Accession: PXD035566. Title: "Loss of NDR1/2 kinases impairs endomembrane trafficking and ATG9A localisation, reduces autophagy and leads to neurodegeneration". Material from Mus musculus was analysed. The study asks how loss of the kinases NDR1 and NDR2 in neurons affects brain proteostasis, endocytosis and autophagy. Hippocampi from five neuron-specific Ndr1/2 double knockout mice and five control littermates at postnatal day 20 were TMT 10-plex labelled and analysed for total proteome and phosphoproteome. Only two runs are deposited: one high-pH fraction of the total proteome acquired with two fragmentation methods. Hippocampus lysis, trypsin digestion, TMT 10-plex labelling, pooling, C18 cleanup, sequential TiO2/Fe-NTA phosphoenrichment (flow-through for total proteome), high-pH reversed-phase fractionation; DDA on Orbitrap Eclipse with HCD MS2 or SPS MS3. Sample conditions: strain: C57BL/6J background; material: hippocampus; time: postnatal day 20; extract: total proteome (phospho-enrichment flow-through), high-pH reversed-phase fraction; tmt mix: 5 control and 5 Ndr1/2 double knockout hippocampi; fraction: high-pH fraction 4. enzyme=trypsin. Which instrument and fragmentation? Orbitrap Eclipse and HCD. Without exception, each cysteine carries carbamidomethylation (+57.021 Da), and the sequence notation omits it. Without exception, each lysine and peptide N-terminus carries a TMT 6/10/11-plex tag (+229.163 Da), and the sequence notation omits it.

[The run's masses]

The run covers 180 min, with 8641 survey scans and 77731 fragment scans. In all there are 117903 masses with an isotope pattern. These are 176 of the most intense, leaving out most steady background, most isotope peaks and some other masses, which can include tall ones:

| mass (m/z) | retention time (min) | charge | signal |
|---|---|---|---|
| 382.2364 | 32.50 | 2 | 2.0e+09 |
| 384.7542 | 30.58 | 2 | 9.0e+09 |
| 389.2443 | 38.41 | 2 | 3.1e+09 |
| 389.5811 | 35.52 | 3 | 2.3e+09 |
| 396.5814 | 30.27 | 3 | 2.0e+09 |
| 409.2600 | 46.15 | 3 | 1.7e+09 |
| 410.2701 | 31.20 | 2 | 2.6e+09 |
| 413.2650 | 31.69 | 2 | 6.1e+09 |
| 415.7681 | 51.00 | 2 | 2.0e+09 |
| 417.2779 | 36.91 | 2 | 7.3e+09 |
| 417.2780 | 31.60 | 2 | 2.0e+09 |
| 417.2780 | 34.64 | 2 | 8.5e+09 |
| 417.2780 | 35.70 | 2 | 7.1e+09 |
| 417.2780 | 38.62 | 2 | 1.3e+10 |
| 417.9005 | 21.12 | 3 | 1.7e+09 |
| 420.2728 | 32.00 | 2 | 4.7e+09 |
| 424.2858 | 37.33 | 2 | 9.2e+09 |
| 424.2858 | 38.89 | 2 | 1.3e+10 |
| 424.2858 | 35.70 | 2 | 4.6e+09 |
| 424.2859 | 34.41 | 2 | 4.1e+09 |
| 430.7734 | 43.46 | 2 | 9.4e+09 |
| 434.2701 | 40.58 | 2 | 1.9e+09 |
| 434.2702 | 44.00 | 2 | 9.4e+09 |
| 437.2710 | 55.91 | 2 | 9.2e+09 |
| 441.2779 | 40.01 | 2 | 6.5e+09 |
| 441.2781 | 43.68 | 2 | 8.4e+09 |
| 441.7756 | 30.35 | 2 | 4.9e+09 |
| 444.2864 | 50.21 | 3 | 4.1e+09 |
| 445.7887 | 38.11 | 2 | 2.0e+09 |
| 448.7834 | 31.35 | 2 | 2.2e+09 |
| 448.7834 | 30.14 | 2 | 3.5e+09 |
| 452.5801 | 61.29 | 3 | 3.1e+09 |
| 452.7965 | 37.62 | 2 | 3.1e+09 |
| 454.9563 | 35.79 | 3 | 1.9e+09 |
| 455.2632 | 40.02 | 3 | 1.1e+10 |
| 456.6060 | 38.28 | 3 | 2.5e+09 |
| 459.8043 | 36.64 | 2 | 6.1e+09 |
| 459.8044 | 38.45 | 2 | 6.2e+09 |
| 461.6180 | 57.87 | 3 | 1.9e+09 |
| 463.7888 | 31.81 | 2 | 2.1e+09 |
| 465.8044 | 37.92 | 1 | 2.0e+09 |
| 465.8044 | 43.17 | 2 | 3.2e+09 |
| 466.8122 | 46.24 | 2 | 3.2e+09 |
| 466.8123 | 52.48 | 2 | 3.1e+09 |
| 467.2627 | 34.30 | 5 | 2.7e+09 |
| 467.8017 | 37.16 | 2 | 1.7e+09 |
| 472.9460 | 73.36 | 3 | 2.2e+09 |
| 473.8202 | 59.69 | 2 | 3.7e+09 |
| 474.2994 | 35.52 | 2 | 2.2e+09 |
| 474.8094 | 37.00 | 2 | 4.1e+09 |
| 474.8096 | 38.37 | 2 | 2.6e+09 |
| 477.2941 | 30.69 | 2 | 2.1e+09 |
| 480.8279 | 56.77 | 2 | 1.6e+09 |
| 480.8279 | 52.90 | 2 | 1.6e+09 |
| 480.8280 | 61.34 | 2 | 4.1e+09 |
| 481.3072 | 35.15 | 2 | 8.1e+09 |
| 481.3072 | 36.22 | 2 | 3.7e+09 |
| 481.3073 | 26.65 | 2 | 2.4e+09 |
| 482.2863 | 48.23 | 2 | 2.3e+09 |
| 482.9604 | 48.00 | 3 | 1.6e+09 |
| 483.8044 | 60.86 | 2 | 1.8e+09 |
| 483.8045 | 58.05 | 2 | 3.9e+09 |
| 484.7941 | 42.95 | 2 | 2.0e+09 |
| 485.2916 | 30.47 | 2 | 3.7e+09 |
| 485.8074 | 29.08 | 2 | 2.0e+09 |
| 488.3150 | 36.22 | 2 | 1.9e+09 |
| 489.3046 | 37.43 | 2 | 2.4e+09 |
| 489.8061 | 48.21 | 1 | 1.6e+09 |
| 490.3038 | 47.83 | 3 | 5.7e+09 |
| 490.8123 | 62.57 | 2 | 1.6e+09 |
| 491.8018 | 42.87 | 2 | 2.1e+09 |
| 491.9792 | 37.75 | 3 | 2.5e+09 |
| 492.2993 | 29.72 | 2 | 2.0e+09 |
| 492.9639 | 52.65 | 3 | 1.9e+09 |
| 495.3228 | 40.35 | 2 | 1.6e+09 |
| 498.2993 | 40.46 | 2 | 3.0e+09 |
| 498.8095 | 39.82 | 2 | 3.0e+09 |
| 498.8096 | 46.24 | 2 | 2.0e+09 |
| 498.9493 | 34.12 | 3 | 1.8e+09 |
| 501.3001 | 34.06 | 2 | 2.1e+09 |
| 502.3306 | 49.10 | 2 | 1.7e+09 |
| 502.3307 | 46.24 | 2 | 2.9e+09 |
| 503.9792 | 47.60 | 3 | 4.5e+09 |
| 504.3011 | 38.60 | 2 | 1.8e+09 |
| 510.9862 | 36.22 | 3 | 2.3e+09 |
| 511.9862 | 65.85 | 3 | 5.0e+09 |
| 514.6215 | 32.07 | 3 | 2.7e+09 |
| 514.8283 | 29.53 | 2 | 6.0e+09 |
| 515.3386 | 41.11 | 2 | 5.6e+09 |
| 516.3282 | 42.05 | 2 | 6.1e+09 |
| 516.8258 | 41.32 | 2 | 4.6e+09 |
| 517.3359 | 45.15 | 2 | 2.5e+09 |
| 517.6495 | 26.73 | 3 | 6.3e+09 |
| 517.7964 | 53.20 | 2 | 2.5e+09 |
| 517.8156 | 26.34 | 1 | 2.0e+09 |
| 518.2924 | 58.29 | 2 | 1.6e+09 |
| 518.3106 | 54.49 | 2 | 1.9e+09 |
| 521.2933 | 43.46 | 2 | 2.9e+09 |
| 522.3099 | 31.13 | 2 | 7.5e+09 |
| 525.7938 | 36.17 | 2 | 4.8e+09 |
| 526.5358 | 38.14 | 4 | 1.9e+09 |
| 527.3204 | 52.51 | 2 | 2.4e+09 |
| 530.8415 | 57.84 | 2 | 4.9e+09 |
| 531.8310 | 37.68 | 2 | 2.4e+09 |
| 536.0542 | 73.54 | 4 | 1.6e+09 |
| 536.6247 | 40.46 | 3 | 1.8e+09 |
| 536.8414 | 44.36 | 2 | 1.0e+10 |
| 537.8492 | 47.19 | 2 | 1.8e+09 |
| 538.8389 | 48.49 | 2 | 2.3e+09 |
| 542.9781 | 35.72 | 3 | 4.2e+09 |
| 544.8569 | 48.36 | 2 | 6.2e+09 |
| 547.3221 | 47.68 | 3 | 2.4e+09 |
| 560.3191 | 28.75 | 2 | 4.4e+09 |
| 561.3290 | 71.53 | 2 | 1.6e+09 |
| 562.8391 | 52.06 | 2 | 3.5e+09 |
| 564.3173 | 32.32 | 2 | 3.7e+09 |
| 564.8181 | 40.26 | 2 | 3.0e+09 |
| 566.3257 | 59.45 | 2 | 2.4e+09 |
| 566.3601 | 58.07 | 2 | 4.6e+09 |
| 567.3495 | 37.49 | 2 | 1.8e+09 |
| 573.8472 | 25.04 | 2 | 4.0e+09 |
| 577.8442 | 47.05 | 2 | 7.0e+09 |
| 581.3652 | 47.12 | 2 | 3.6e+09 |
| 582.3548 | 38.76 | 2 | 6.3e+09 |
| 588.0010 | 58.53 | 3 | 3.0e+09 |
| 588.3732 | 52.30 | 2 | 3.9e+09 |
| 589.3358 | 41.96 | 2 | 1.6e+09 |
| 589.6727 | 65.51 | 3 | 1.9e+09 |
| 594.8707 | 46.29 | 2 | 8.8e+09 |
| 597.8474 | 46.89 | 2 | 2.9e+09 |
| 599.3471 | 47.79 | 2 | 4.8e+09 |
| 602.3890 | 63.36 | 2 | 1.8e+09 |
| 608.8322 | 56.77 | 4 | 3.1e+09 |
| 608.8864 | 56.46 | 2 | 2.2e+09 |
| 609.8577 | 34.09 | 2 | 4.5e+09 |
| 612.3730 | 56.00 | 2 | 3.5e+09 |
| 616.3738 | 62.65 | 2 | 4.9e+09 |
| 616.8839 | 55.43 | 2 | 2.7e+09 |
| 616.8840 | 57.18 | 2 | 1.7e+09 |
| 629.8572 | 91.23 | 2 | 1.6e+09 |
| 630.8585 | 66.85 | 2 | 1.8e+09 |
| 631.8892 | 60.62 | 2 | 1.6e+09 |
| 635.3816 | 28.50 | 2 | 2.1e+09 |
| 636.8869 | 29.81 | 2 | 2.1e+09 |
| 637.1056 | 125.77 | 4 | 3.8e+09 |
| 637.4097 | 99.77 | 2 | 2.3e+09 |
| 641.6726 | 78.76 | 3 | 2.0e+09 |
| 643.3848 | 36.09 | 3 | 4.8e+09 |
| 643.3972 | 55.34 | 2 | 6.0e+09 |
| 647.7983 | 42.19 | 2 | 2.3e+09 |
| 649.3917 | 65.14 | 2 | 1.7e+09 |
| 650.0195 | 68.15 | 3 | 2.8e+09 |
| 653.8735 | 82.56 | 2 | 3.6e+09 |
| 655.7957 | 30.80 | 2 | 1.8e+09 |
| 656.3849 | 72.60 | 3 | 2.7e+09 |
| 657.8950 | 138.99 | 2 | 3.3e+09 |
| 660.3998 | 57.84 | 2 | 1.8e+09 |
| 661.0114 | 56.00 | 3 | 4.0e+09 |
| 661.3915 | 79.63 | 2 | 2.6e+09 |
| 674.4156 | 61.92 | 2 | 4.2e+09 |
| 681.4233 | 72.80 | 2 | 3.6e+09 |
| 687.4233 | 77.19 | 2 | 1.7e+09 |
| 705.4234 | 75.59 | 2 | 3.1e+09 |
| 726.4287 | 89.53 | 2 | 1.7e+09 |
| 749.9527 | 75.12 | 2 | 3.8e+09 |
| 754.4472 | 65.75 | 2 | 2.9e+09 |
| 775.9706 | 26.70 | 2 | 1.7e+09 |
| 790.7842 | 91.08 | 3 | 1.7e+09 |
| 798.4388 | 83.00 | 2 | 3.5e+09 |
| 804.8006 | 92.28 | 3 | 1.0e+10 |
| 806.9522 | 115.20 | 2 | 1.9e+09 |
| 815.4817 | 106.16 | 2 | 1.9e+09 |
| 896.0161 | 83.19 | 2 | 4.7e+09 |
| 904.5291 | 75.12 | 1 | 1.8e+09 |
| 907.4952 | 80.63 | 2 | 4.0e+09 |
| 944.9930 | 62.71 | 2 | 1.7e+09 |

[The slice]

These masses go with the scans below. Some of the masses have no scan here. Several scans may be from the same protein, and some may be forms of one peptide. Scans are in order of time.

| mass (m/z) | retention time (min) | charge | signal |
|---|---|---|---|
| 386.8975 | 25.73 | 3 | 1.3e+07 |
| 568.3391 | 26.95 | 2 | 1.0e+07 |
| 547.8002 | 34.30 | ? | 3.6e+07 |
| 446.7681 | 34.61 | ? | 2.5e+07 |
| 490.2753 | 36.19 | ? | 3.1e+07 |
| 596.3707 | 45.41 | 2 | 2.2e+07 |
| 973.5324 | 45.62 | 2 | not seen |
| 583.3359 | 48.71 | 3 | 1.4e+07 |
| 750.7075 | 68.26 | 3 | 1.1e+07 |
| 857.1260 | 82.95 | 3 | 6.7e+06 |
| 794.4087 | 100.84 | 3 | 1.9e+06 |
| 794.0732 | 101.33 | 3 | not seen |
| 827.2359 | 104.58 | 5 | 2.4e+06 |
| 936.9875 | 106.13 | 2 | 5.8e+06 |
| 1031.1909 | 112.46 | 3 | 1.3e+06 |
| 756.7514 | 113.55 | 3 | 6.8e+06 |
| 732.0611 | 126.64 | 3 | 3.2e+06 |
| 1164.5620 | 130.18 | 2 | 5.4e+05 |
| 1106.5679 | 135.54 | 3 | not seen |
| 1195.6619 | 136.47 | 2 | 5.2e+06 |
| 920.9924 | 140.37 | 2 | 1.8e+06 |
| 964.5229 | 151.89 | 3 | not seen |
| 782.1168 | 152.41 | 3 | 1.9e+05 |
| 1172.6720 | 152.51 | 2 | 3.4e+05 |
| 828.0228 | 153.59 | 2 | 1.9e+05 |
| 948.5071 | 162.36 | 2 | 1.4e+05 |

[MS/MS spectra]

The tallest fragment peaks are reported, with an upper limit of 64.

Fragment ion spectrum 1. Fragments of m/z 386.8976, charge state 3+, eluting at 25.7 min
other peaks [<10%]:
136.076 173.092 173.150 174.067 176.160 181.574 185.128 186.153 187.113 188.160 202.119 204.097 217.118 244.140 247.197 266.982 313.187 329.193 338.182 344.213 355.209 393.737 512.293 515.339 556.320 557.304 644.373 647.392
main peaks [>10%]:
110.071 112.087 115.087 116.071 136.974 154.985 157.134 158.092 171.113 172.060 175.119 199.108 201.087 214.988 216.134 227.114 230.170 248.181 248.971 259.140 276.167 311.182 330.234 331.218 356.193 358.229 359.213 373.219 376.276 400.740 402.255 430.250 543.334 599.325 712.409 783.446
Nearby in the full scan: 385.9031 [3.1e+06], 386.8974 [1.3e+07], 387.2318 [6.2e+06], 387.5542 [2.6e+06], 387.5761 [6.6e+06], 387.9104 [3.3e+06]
Proposed peptides:
1. EALSRPTR: 99%
Protein: Alpha-1-syntrophin (Snta1, Q61234)
Explained peaks:
ion	m/z
y1	175.119
y2	276.167
y3	373.219
y3++	187.113
y7++	400.740
b1	359.213
b2	430.250
b3	543.334
b5++	393.737
y1-NH3	158.092
y2-NH3	259.140
y3-H2O	355.209
y3-NH3	356.193
y4-NH3	512.293
y5-NH3	599.325
y6-NH3	712.409
y7-NH3	783.446
a1	331.218
a2	402.255
a3	515.339
internal AL-CO	157.134
internal PT-CO	171.113
internal AL	185.128
internal PT	199.108
internal SR	244.140
immonium R-NH3	112.087
cleaved tag	230.170

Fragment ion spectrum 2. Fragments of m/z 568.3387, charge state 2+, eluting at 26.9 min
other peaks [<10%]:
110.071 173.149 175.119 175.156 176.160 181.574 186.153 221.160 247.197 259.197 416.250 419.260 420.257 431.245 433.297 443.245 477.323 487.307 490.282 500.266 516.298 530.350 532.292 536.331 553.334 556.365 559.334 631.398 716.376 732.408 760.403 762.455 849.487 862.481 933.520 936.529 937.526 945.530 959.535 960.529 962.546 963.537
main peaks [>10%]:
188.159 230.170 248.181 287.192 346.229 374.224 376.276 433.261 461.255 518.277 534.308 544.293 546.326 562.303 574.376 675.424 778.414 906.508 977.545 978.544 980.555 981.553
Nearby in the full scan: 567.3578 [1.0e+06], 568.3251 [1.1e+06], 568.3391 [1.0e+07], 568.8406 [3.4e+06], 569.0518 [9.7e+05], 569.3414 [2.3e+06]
Proposed peptides:
1. GSSTPTK: 99%
Protein: C-Jun-amino-terminal kinase-interacting protein 4 (Spag9, Q58A65)
Explained peaks:
ion	m/z
y1	376.276
y2	477.323
y3	574.376
y4	675.424
y5	762.455
y6	849.487
b1	287.192
b2	374.224
b3	461.255
b4	562.303
b6	760.403
y3-H2O	556.365
b3-H2O	443.245
b4-H2O	544.293
a1	259.197
a2	346.229
a3	433.261
a4	534.308
a6	732.408
prec-H2O++	559.334
cleaved tag	230.170

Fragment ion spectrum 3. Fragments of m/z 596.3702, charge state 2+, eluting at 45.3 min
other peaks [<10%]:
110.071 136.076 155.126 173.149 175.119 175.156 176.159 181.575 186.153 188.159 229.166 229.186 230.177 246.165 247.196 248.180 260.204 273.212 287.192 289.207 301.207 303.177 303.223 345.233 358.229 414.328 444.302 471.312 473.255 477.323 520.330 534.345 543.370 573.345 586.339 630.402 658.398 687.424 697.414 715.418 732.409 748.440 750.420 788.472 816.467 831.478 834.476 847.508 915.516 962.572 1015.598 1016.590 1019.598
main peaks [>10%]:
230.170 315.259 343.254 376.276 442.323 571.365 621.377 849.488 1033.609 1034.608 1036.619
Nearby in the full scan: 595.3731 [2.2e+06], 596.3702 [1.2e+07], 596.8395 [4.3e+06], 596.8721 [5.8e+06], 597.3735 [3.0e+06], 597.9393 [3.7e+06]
Proposed peptides:
1. LVESGTK: 99%
Protein: Engulfment and cell motility protein 2 (Elmo2, Q8BHL5)
Explained peaks:
ion	m/z
y1	376.276
y2	477.323
y3	534.345
y4	621.377
y5	750.420
y6	849.488
b1	343.254
b2	442.323
b3	571.365
b4	658.398
b5	715.418
b6	816.467
y5-H2O	732.409
y6-H2O	831.478
b5-H2O	697.414
a1	315.259
a2	414.328
a3	543.370
a4	630.402
a5	687.424
a6	788.472
cleaved tag	230.170

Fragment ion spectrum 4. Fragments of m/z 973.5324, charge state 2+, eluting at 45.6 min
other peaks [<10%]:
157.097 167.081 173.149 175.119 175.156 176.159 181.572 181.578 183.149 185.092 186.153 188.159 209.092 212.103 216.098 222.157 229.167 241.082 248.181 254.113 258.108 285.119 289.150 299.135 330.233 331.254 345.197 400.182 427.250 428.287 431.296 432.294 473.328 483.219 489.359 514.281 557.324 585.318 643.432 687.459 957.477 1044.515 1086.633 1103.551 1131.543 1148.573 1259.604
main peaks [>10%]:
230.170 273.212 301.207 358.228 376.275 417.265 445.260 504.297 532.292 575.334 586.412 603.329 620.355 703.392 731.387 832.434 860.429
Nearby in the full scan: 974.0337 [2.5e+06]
Proposed peptides:
1. AGSSAQEPSSQTPLK: 99%
Protein: C-Jun-amino-terminal kinase-interacting protein 4 (Spag9, Q58A65)
Explained peaks:
ion	m/z
y1	376.275
y2	489.359
y3	586.412
y4	687.459
y8	1086.633
b1	301.207
b2	358.228
b3	445.260
b4	532.292
b5	603.329
b6	731.387
b7	860.429
b8	957.477
b9	1044.515
b10	1131.543
b11	1259.604
b3-H2O	427.250
b4-H2O	514.281
b5-H2O	585.318
a1	273.212
a2	330.233
a3	417.265
a4	504.297
a5	575.334
a6	703.392
a7	832.434
a10	1103.551
internal PS-CO	157.097
internal PS-H2O	167.081
internal PS	185.092
internal SQ	216.098
internal QE	258.108
internal PSSQ	400.182
cleaved tag	230.170

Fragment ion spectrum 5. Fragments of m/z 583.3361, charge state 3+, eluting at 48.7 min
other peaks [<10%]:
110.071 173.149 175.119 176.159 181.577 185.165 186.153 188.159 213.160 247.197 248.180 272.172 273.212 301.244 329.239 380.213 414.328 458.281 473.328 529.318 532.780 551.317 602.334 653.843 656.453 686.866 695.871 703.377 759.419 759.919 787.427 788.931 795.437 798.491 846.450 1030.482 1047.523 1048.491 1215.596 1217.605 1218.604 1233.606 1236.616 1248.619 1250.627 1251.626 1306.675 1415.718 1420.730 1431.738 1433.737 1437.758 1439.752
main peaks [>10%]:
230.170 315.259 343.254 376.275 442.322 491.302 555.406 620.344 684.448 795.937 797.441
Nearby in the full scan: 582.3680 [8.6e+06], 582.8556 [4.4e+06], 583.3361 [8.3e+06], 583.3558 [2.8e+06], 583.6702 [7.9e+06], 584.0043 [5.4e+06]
Proposed peptides:
1. IVLENSSREDK: 99%
Protein: Engulfment and cell motility protein 2 (Elmo2, Q8BHL5) (or a close relative)
Explained peaks:
ion	m/z
y1	376.275
y2	491.302
y3	620.344
y7++	532.780
y9	1306.675
y9++	653.843
y10++	703.377
b1	343.254
b2	442.322
b3	555.406
b4	684.448
b5	798.491
b10++	686.866
y3-H2O	602.334
y4-NH3	759.419
y4-NH3++	380.213
y5-NH3	846.450
y7-NH3	1047.523
a1	315.259
a2	414.328
a4	656.453
internal VL-CO	185.165
internal VL	213.160
cleaved tag	230.170

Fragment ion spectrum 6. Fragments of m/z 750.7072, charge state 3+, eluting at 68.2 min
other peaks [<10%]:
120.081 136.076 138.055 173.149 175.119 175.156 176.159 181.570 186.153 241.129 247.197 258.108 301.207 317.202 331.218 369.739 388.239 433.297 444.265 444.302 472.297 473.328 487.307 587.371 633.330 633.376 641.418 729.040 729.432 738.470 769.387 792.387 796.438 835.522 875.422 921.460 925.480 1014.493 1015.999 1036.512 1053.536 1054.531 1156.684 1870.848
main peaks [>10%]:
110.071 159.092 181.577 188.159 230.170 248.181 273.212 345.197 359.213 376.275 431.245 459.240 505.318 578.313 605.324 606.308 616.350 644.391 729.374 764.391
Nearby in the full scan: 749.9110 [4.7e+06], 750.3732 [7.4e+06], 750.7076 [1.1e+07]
Proposed peptides: no confident match

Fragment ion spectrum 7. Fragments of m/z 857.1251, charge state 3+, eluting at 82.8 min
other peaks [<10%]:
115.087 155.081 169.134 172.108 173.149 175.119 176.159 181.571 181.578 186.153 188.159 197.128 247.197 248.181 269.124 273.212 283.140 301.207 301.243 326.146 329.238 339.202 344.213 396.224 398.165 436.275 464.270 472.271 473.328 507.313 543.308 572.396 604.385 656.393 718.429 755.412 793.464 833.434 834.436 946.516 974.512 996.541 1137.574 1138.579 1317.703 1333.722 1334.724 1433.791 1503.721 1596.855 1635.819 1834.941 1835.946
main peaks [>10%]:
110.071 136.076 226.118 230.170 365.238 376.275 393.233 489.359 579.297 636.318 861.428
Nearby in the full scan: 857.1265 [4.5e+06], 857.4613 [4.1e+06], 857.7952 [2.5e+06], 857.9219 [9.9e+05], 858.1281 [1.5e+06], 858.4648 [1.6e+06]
Proposed peptides:
1. YADGPQLYVTEQTRNDIK: 99%
Protein: Engulfment and cell motility protein 2 (Elmo2, Q8BHL5)
Explained peaks:
ion	m/z
y1	376.275
y2	489.359
y3	604.385
y4	718.429
y9	1333.722
b1	393.233
b2	464.270
b3	579.297
b4	636.318
b6	861.428
b7	974.512
b8	1137.574
a1	365.238
a2	436.275
a6	833.434
a7	946.516
internal GPQ	283.140
internal PQL	339.202
internal GPQL	396.224
internal DGPQ	398.165
immonium Y	136.076
cleaved tag	230.170
a6 M+1	834.436
y9 M+1	1334.724

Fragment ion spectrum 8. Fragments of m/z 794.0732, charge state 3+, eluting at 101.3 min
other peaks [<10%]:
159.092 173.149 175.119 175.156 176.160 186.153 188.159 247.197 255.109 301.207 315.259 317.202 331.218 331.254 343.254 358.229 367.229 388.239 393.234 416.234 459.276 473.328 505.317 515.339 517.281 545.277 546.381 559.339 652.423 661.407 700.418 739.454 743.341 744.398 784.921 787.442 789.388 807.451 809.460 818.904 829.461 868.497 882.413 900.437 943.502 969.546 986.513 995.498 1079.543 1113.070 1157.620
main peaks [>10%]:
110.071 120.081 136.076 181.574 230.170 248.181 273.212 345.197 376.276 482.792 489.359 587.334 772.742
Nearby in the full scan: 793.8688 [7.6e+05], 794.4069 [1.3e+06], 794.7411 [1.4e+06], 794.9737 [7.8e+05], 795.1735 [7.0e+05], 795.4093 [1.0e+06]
Proposed peptides:
1. DAEM(+15.99)DRIFSTTESYLK: 99%
Protein: Nuclear cap-binding protein subunit 1 (Ncbp1, Q3UYV9)
Explained peaks:
ion	m/z
y1	376.276
y2	489.359
y3	652.423
y4	739.454
y5	868.497
y6	969.546
y8	1157.620
y11++	787.442
b1	345.197
b2	416.234
b3	545.277
b5-CH4SO	743.341
a1	317.202
a2	388.239
a3	517.281
prec-CH4SO+++	772.742
immonium F	120.081
immonium Y	136.076
cleaved tag	230.170
Probable co-eluting peptide: AGTQIENIDEDFRDGLK/3 at m/z 793.76, with b2 358.229, b3 459.276, y3 546.381, b4 587.334, y4 661.407, b5 700.418, b6 829.461, b7 943.502

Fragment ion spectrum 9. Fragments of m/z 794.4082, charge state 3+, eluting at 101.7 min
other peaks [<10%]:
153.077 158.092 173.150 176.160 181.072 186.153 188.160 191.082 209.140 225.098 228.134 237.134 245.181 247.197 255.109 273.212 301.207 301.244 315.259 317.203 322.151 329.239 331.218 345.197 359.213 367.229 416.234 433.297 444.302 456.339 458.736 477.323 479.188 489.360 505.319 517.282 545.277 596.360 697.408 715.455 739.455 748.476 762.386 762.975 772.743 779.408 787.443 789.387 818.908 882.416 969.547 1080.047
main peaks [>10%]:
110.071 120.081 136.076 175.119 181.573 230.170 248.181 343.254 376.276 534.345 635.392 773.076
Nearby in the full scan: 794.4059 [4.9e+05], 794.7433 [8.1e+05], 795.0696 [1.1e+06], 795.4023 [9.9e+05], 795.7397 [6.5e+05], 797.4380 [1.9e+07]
Proposed peptides:
1. DAEM(+15.99)DRIFSTTESYLK via the M+1 peak: 99%
Protein: Nuclear cap-binding protein subunit 1 (Ncbp1, Q3UYV9)
Explained peaks:
ion	m/z
y1	376.276
y2	489.360
y2++	245.181
y4	739.455
y6	969.547
y11++	787.443
b1	345.197
b2	416.234
b3	545.277
y3-NH3	635.392
a1	317.203
a3	517.282
prec-CH4SO+++	772.743
immonium F	120.081
immonium Y	136.076
cleaved tag	230.170
prec-CH4SO+++ M+1	773.076

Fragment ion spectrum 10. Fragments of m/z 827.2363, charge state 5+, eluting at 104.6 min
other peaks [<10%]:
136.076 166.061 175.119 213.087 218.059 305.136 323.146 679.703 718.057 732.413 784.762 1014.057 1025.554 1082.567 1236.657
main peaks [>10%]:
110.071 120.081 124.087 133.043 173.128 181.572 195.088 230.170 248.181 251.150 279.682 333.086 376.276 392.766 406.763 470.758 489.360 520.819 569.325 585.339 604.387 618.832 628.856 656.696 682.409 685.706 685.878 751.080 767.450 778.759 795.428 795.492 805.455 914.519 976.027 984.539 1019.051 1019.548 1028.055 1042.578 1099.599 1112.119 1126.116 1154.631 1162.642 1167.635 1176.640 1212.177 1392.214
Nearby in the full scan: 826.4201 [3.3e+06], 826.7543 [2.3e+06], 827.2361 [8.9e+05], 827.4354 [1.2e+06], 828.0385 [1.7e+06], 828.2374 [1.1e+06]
Proposed peptides:
1. AREILVEESNVQRVDSPVTVCGDIHGQFYDLK: 99%
Protein: Serine/threonine-protein phosphatase 4 catalytic subunit (Ppp4c, P97470)
Explained peaks:
ion	m/z
y1	376.276
y2	489.360
y3	604.387
y4	767.450
y5	914.519
y6	1042.578
y7	1099.599
y8	1236.657
y8++	618.832
b5++	406.763
b7++	520.819
b8++	585.339
b9++	628.856
b10++	685.878
b15++	984.539
b15+++	656.696
b16++	1028.055
b16+++	685.706
b17+++	718.057
b18++	1126.116
b18+++	751.080
b19++	1176.640
b19+++	784.762
b23++	1392.214
y6-NH3	1025.554
y7-NH3	1082.567
b3-NH3	569.325
b4-NH3	682.409
b5-NH3	795.492
b15-NH3++	976.027
b16-H2O++	1019.051
b16-NH3++	1019.548
b19-H2O++	1167.635
internal HG	195.088
internal CG	218.059
internal IH	251.150
internal HGQ	323.146
internal CGD	333.086
immonium H	110.071
immonium F	120.081
immonium C(cam)	133.043
immonium Y	136.076
cleaved tag	230.170

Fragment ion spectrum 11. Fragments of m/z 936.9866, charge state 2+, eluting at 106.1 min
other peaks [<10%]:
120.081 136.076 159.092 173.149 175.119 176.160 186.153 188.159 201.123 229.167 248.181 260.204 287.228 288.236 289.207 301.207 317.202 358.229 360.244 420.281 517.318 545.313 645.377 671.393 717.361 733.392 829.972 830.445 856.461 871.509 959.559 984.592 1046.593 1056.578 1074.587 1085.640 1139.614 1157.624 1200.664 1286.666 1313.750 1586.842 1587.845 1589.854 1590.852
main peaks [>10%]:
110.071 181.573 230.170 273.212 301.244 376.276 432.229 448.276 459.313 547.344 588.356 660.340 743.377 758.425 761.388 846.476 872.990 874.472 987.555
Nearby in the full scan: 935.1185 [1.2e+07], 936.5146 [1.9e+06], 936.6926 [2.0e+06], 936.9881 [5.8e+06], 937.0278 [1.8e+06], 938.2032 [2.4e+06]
Proposed peptides:
1. SDLDTLLSM(+15.99)EM(+15.99)K: 99%
Protein: Engulfment and cell motility protein 2 (Elmo2, Q8BHL5)
Explained peaks:
ion	m/z
y1	376.276
b1	317.202
b2	432.229
b3	545.313
b4	660.340
b5	761.388
b6	874.472
b7	987.555
b8	1074.587
y2-CH4SO	459.313
y3-CH4SO	588.356
b5-H2O	743.377
b6-H2O	856.461
b8-H2O	1056.578
b9-CH4SO	1157.624
b10-CH4SO	1286.666
a1	289.207
a3	517.318
a5	733.392
a6	846.476
a7	959.559
a8	1046.593
internal LS	201.123
cleaved tag	230.170

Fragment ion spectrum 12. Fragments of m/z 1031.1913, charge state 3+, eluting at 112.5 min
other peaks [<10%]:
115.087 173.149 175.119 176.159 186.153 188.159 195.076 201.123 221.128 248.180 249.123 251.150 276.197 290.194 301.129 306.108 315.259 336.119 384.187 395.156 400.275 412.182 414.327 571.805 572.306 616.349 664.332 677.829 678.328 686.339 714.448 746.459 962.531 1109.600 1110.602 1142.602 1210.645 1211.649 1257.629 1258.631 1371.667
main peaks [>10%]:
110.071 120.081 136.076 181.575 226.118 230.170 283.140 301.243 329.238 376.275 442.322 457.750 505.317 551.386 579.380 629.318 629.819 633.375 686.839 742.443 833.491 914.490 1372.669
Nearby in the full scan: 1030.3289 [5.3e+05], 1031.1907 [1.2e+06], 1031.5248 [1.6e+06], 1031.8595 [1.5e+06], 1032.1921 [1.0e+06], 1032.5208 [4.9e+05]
Proposed peptides:
1. VLHYGDLDDNPQGEVTFESLQEK: 99%
Protein: Engulfment and cell motility protein 2 (Elmo2, Q8BHL5)
Explained peaks:
ion	m/z
y1	376.275
y2	505.317
y3	633.375
y4	746.459
y5	833.491
y6	962.531
y7	1109.600
y8	1210.645
b1	329.238
b2	442.322
b3	579.380
b3++	290.194
b4	742.443
b6	914.490
b6++	457.750
b8	1142.602
b8++	571.805
b9	1257.629
b9++	629.318
b10	1371.667
b10++	686.339
y3-NH3	616.349
b10-NH3++	677.829
a1	301.243
a2	414.327
a3	551.386
a4	714.448
internal VT	201.123
internal TF-CO	221.128
internal PQ	226.118
internal TF	249.123
internal LH	251.150
internal PQG	283.140
internal HY	301.129
internal YGD	336.119
internal PQGE	412.182
immonium H	110.071
immonium F	120.081
immonium Y	136.076
cleaved tag	230.170
b8++ M+1	572.306
b9++ M+1	629.819
b10-NH3++ M+1	678.328
y7 M+1	1110.602
y8 M+1	1211.649
b9 M+1	1258.631

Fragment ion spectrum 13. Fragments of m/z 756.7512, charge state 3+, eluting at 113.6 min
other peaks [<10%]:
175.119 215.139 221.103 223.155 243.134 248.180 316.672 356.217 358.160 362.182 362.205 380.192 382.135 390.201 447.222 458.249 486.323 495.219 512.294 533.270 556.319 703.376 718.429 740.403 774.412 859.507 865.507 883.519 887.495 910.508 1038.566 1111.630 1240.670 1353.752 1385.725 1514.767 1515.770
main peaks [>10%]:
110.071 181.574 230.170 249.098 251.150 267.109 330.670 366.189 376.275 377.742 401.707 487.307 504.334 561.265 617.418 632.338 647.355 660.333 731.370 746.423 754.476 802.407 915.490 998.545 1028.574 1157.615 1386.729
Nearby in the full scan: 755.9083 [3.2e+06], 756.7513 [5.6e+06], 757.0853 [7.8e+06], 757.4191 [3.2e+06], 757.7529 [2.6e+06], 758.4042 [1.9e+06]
Proposed peptides:
1. CGNVAAILELDEHLQK: 99%
Protein: Serine/threonine-protein phosphatase 4 catalytic subunit (Ppp4c, P97470)
Explained peaks:
ion	m/z
y1	376.275
y2	504.334
y3	617.418
y4	754.476
y4++	377.742
y5	883.519
y6	998.545
y7	1111.630
y7++	556.319
y8	1240.670
y9	1353.752
b1	390.201
b2	447.222
b3	561.265
b4	660.333
b5	731.370
b6	802.407
b7	915.490
b8	1028.574
b9	1157.615
b11	1385.725
b12	1514.767
y2-H2O	486.323
y2-NH3	487.307
y5-H2O	865.507
a1	362.205
a3	533.270
a4	632.338
a5	703.376
a6	774.412
a7	887.495
internal LE-CO	215.139
internal HL-CO	223.155
internal LE	243.134
internal EH-H2O	249.098
internal HL	251.150
internal EH	267.109
internal ILE	356.217
internal ELD	358.160
internal EHL-H2O	362.182
internal EHL	380.192
internal DEH	382.135
internal LDEH	495.219
immonium H	110.071
cleaved tag	230.170
b11 M+1	1386.729
b12 M+1	1515.770
Probable co-eluting peptide: TTTNVLGDSLGAGIVEHLSR/3 at m/z 757.09, with y1 175.119, y4 512.294, b4 647.355, y6 740.403, b5 746.423, b6 859.507, y8 910.508, y10 1038.566

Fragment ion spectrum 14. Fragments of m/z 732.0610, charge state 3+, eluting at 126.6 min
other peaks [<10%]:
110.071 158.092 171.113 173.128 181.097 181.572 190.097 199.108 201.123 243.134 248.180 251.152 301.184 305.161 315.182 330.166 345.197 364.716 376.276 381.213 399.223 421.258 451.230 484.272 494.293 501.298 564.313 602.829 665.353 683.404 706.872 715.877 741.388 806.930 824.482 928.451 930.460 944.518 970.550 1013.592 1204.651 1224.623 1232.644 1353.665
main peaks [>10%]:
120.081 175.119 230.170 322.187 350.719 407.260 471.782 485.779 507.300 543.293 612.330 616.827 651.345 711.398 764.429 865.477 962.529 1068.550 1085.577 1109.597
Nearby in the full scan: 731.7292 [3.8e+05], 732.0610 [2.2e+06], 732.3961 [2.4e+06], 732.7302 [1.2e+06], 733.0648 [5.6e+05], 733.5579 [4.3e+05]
Proposed peptides:
1. DRQVLEDFPTISLEFR: 99%
Protein: Squalene synthase (Fdft1, P53798)
Explained peaks:
ion	m/z
y1	175.119
y2	322.187
y3	451.230
y4	564.313
y5	651.345
y6	764.429
y7	865.477
y8	962.529
y9	1109.597
y10	1224.623
y11	1353.665
b1	345.197
b2	501.298
b2++	251.152
b3++	315.182
b4++	364.716
b5++	421.258
b6	970.550
b6++	485.779
b7	1085.577
b7++	543.293
b8	1232.644
b8++	616.827
b9++	665.353
b10++	715.877
y1-NH3	158.092
y2-NH3	305.161
y8-H2O	944.518
b2-NH3	484.272
b3-NH3	612.330
b4-NH3	711.398
b5-NH3	824.482
b7-NH3	1068.550
b10-H2O++	706.872
b12-H2O++	806.930
a8	1204.651
internal PT-CO	171.113
internal IS-CO	173.128
internal PT-H2O	181.097
internal PT	199.108
internal IS	201.123
internal LE	243.134
internal SLE	330.166
internal PTIS	399.223
immonium F	120.081
cleaved tag	230.170

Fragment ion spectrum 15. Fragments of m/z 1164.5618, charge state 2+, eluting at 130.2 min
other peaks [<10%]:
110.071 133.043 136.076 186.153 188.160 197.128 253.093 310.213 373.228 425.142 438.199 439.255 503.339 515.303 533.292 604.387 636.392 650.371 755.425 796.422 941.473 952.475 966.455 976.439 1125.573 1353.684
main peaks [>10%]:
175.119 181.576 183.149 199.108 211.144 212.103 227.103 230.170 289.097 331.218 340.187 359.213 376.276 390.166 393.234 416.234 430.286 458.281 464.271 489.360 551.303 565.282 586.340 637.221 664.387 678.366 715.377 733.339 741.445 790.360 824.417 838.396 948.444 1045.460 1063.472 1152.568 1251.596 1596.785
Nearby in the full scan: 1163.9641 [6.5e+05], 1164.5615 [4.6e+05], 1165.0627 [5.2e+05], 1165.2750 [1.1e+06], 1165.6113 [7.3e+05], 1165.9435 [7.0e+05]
Proposed peptides:
1. EVCDGWSLPNPEYYTLR: 99%
Protein: Engulfment and cell motility protein 2 (Elmo2, Q8BHL5)
Explained peaks:
ion	m/z
y1	175.119
y5	715.377
y7	941.473
y9	1152.568
b1	359.213
b2	458.281
b4	733.339
b5	790.360
b6	976.439
b7	1063.472
b7-H2O	1045.460
a1	331.218
a2	430.286
a6	948.444
internal PEY	390.166
internal PNPE	438.199
immonium C(cam)	133.043
immonium Y	136.076
cleaved tag	230.170

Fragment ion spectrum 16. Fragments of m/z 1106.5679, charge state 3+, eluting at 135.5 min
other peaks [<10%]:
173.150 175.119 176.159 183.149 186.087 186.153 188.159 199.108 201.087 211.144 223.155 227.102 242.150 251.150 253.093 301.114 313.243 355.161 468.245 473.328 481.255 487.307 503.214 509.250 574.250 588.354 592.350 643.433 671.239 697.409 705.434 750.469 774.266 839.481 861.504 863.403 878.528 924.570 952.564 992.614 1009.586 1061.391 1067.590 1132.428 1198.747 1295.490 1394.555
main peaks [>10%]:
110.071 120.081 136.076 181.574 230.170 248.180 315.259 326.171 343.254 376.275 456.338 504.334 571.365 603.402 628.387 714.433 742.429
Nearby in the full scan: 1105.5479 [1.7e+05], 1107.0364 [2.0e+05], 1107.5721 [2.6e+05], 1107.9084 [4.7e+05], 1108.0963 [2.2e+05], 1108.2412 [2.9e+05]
Proposed peptides:
1. LLDGNPLDGQAEVFGSDDDHIQFVQK via the M+2 peak: 98%
Protein: Influenza virus NS1A-binding protein homolog (Ivns1abp, Q920Q8)
Explained peaks:
ion	m/z
y1	376.275
y2	504.334
y3	603.402
y4	750.469
y5	878.528
b1	343.254
b2	456.338
b3	571.365
b4	628.387
b5	742.429
b6	839.481
b7	952.564
b8	1067.590
y2-NH3	487.307
y5-NH3	861.504
a1	315.259
a5	714.433
a7	924.570
internal PL-CO	183.149
internal GQ	186.087
internal AE	201.087
internal PL	211.144
internal HI-CO	223.155
internal IQ	242.150
internal HI	251.150
internal DH	253.093
internal DGQ	301.114
internal PLD	326.171
immonium H	110.071
immonium F	120.081
cleaved tag	230.170

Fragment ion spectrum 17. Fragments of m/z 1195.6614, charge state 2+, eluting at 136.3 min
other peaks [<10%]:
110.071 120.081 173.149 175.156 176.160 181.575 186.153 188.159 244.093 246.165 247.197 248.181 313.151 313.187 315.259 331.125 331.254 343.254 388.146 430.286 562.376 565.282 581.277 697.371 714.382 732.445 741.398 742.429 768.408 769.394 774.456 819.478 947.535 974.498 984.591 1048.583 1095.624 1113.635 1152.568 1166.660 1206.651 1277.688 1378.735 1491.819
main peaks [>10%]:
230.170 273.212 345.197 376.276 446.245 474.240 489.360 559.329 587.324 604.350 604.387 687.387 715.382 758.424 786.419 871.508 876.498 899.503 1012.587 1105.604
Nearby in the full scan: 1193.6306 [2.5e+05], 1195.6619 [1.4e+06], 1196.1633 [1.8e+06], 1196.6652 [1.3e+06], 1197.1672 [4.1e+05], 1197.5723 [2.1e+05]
Proposed peptides:
1. DELQALLTATGTAGSQDIK: 99%
Protein: Alpha-1-syntrophin (Snta1, Q61234)
Explained peaks:
ion	m/z
y1	376.276
y2	489.360
y3	604.387
y4	732.445
y5	819.478
y6	876.498
y7	947.535
y8	1048.583
y9	1105.604
y10	1206.651
y11	1277.688
y12	1378.735
y13	1491.819
b1	345.197
b2	474.240
b3	587.324
b4	715.382
b5	786.419
b6	899.503
b7	1012.587
b8	1113.635
b4-H2O	697.371
b5-H2O	768.408
b5-NH3	769.394
b8-H2O	1095.624
b9-H2O	1166.660
a2	446.245
a3	559.329
a4	687.387
a5	758.424
a6	871.508
a7	984.591
internal QD	244.093
internal LQA	313.187
internal SQD	331.125
internal GSQD	388.146
cleaved tag	230.170

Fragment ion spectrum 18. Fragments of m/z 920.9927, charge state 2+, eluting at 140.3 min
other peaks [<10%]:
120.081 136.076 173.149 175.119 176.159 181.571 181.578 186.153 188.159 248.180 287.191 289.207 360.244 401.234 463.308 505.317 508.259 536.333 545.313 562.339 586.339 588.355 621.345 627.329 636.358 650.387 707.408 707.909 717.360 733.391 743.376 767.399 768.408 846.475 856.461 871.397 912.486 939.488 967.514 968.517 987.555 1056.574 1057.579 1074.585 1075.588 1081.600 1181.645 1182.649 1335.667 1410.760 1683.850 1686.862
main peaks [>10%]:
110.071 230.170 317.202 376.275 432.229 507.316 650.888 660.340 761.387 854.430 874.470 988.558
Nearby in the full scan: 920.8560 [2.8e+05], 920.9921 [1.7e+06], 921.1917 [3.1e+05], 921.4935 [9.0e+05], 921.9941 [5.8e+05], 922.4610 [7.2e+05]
Compared with scan 11, this peptide measures about 31.99 Da lighter. The peaks in common include scan 11's b2, b3, b4, b5, b6, b7, b8 and y1.
Proposed peptides:
1. SDLDTLLSMEMK: 99%
Protein: Engulfment and cell motility protein 2 (Elmo2, Q8BHL5)
Explained peaks:
ion	m/z
y1	376.275
y2	507.316
y3	636.358
y4	767.399
y5	854.430
y6	967.514
y8	1181.645
b1	317.202
b2	432.229
b3	545.313
b4	660.340
b5	761.387
b6	874.470
b7	987.555
b8	1074.585
b5-H2O	743.376
b6-H2O	856.461
b8-H2O	1056.574
a1	289.207
a5	733.391
a6	846.475
prec-NH3++	912.486
cleaved tag	230.170
y6 M+1	968.517
b8 M+1	1075.588

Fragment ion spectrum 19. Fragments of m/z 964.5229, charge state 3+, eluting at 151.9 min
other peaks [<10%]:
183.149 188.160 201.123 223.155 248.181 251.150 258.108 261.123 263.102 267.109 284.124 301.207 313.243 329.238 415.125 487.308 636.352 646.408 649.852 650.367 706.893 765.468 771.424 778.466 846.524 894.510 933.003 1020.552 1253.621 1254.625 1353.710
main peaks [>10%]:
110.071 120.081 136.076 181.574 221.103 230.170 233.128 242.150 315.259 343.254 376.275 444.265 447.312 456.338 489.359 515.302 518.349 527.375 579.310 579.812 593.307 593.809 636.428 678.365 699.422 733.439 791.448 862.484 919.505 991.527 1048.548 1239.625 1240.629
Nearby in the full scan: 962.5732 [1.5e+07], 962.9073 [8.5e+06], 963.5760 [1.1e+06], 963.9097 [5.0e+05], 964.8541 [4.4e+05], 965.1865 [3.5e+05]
Proposed peptides:
1. VDAYIQEHLLQISEEEEFLK: 99%
Protein: Influenza virus NS1A-binding protein homolog (Ivns1abp, Q920Q8)
Explained peaks:
ion	m/z
y1	376.275
y2	489.359
y3	636.428
y4	765.468
y5	894.510
y8	1239.625
b1	329.238
b2	444.265
b3	515.302
b4	678.365
b5	791.448
b6	919.505
b7	1048.548
b8++	593.307
b9++	649.852
a3	487.308
a4	650.367
a7	1020.552
internal IS	201.123
internal HL-CO	223.155
internal IQ	242.150
internal HL	251.150
internal QE	258.108
internal EH	267.109
immonium H	110.071
immonium F	120.081
immonium Y	136.076
cleaved tag	230.170
b8++ M+1	593.809
y8 M+1	1240.629

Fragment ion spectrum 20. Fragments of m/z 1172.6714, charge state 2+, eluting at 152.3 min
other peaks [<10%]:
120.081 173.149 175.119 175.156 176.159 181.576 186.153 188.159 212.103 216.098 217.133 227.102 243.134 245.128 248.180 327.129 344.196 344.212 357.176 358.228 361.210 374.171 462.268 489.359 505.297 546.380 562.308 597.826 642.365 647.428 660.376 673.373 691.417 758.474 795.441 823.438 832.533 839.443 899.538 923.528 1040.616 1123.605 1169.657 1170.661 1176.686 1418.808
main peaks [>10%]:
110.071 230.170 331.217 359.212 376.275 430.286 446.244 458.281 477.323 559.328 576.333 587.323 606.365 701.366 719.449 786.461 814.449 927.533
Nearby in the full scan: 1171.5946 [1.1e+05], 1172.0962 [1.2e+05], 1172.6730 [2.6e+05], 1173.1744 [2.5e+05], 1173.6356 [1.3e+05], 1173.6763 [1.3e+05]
Proposed peptides:
1. EVENLILENTQLLETK: 99%
Protein: C-Jun-amino-terminal kinase-interacting protein 4 (Spag9, Q58A65)
Explained peaks:
ion	m/z
y1	376.275
y2	477.323
y3	606.365
y4	719.449
y5	832.533
b1	359.212
b2	458.281
b3	587.323
b4	701.366
b5	814.449
b6	927.533
b7	1040.616
b8	1169.657
a1	331.217
a2	430.286
a3	559.328
a4	673.373
a6	899.538
internal NT	216.098
internal LE	243.134
internal ENL	357.176
cleaved tag	230.170
b8 M+1	1170.661

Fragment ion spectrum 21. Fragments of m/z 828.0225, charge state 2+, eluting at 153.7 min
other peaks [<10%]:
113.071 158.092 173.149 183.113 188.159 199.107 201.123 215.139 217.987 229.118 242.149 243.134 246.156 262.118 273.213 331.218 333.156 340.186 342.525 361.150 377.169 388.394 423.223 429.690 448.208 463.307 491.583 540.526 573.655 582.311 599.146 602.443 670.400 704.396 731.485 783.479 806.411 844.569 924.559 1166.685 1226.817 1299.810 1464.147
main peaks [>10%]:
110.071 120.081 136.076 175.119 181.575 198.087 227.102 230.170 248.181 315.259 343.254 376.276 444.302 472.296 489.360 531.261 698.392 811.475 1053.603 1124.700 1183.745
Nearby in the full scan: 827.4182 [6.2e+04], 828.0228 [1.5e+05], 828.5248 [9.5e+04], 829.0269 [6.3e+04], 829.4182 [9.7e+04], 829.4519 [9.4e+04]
Proposed peptides:
1. IQ(+0.98)PEILELIK: 99%
Protein: Engulfment and cell motility protein 2 (Elmo2, Q8BHL5) (or a close relative)
Explained peaks:
ion	m/z
y1	376.276
y2	489.360
y3	602.443
y4	731.485
y5	844.569
y8	1183.745
b1	343.254
b2	472.296
b4	698.392
b5	811.475
b6	924.559
b7	1053.603
b8	1166.685
a1	315.259
a2	444.302
a4	670.400
a5	783.479
internal PEI	340.186
internal PEILE	582.311
cleaved tag	230.170

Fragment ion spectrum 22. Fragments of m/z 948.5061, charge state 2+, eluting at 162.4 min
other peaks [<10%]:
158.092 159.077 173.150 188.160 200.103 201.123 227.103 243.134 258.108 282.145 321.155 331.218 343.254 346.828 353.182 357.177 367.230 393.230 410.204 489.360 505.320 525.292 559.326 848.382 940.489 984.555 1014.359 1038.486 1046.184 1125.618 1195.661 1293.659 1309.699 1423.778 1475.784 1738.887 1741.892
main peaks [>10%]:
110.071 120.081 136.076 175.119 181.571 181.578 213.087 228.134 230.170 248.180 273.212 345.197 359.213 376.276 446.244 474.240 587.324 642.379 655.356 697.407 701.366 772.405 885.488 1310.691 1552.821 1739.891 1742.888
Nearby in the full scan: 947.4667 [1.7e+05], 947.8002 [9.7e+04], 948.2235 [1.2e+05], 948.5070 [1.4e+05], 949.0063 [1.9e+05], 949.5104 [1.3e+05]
Proposed peptides:
1. DEINALVQELGFYR: 99%
Protein: Selenoprotein M (Selenom, Q8VHC3)
Explained peaks:
ion	m/z
y1	175.119
y5	655.356
y11	1309.699
b1	345.197
b2	474.240
b3	587.324
b4	701.366
b5	772.405
b6	885.488
b7	984.555
y1-NH3	158.092
y2-NH3	321.155
a2	446.244
a3	559.326
internal EIN	357.177
immonium F	120.081
immonium Y	136.076
cleaved tag	230.170

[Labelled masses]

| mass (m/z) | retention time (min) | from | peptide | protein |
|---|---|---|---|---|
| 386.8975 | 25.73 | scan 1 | EALSRPTR | Snta1 |
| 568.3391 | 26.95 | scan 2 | GSSTPTK | Spag9 |
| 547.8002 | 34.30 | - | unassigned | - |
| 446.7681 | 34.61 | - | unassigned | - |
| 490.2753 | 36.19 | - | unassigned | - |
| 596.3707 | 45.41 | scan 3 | LVESGTK | Elmo2 |
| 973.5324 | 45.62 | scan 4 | AGSSAQEPSSQTPLK | Spag9 |
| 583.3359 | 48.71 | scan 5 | IVLENSSREDK | Elmo2 (or a close relative) |
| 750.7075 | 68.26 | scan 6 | unassigned | - |
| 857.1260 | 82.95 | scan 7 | YADGPQLYVTEQTRNDIK | Elmo2 |
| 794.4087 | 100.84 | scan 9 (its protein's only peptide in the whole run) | DAEM(+15.99)DRIFSTTESYLK via the M+1 peak | Ncbp1 (rests on one peptide) |
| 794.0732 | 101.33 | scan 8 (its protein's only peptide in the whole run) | DAEM(+15.99)DRIFSTTESYLK | Ncbp1 (rests on one peptide) |
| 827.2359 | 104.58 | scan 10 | AREILVEESNVQRVDSPVTVCGDIHGQFYDLK | Ppp4c |
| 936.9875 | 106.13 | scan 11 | SDLDTLLSM(+15.99)EM(+15.99)K | Elmo2 |
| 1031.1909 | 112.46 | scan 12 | VLHYGDLDDNPQGEVTFESLQEK | Elmo2 |
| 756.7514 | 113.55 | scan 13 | CGNVAAILELDEHLQK | Ppp4c |
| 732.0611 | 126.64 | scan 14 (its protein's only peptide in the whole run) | DRQVLEDFPTISLEFR | Fdft1 (rests on one peptide) |
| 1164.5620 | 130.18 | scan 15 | EVCDGWSLPNPEYYTLR | Elmo2 |
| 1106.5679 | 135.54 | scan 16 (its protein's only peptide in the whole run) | LLDGNPLDGQAEVFGSDDDHIQFVQK via the M+2 peak | Ivns1abp (rests on one peptide) |
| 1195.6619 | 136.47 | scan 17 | DELQALLTATGTAGSQDIK | Snta1 |
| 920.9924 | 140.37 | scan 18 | SDLDTLLSMEMK | Elmo2 |
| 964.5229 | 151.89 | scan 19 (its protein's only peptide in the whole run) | VDAYIQEHLLQISEEEEFLK | Ivns1abp (rests on one peptide) |
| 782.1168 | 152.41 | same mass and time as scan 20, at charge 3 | EVENLILENTQLLETK | Spag9 |
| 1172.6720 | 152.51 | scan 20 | EVENLILENTQLLETK | Spag9 |
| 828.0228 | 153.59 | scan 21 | IQ(+0.98)PEILELIK | Elmo2 (or a close relative) |
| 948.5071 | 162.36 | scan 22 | DEINALVQELGFYR | Selenom |

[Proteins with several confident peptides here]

- Scans 1 and 17: 2 peptides of Alpha-1-syntrophin (Snta1, Q61234). These scans cover residues 271-289 and 326-333 of its 503 residues.
- Scans 2, 4 and 20: 3 peptides of C-Jun-amino-terminal kinase-interacting protein 4 (Spag9, Q58A65). These scans cover residues 362-368, 409-424 and 1253-1267 of its 1321 residues.
- Scans 3, 5, 7, 11, 12, 15, 18 and 21: 7 peptides of Engulfment and cell motility protein 2 (Elmo2, Q8BHL5). These scans cover residues 36-70, 132-138, 403-413, 545-554, 590-612 and 689-700 of its 732 residues. 2 of the peptides could also come from a close relative.
- Scans 10 and 13: 2 peptides of Serine/threonine-protein phosphatase 4 catalytic subunit (Ppp4c, P97470). These scans cover residues 32-63 and 266-281 of its 307 residues.
- Scans 16 and 19: 2 peptides of Influenza virus NS1A-binding protein homolog (Ivns1abp, Q920Q8). These scans cover residues 153-172 and 231-256 of its 642 residues.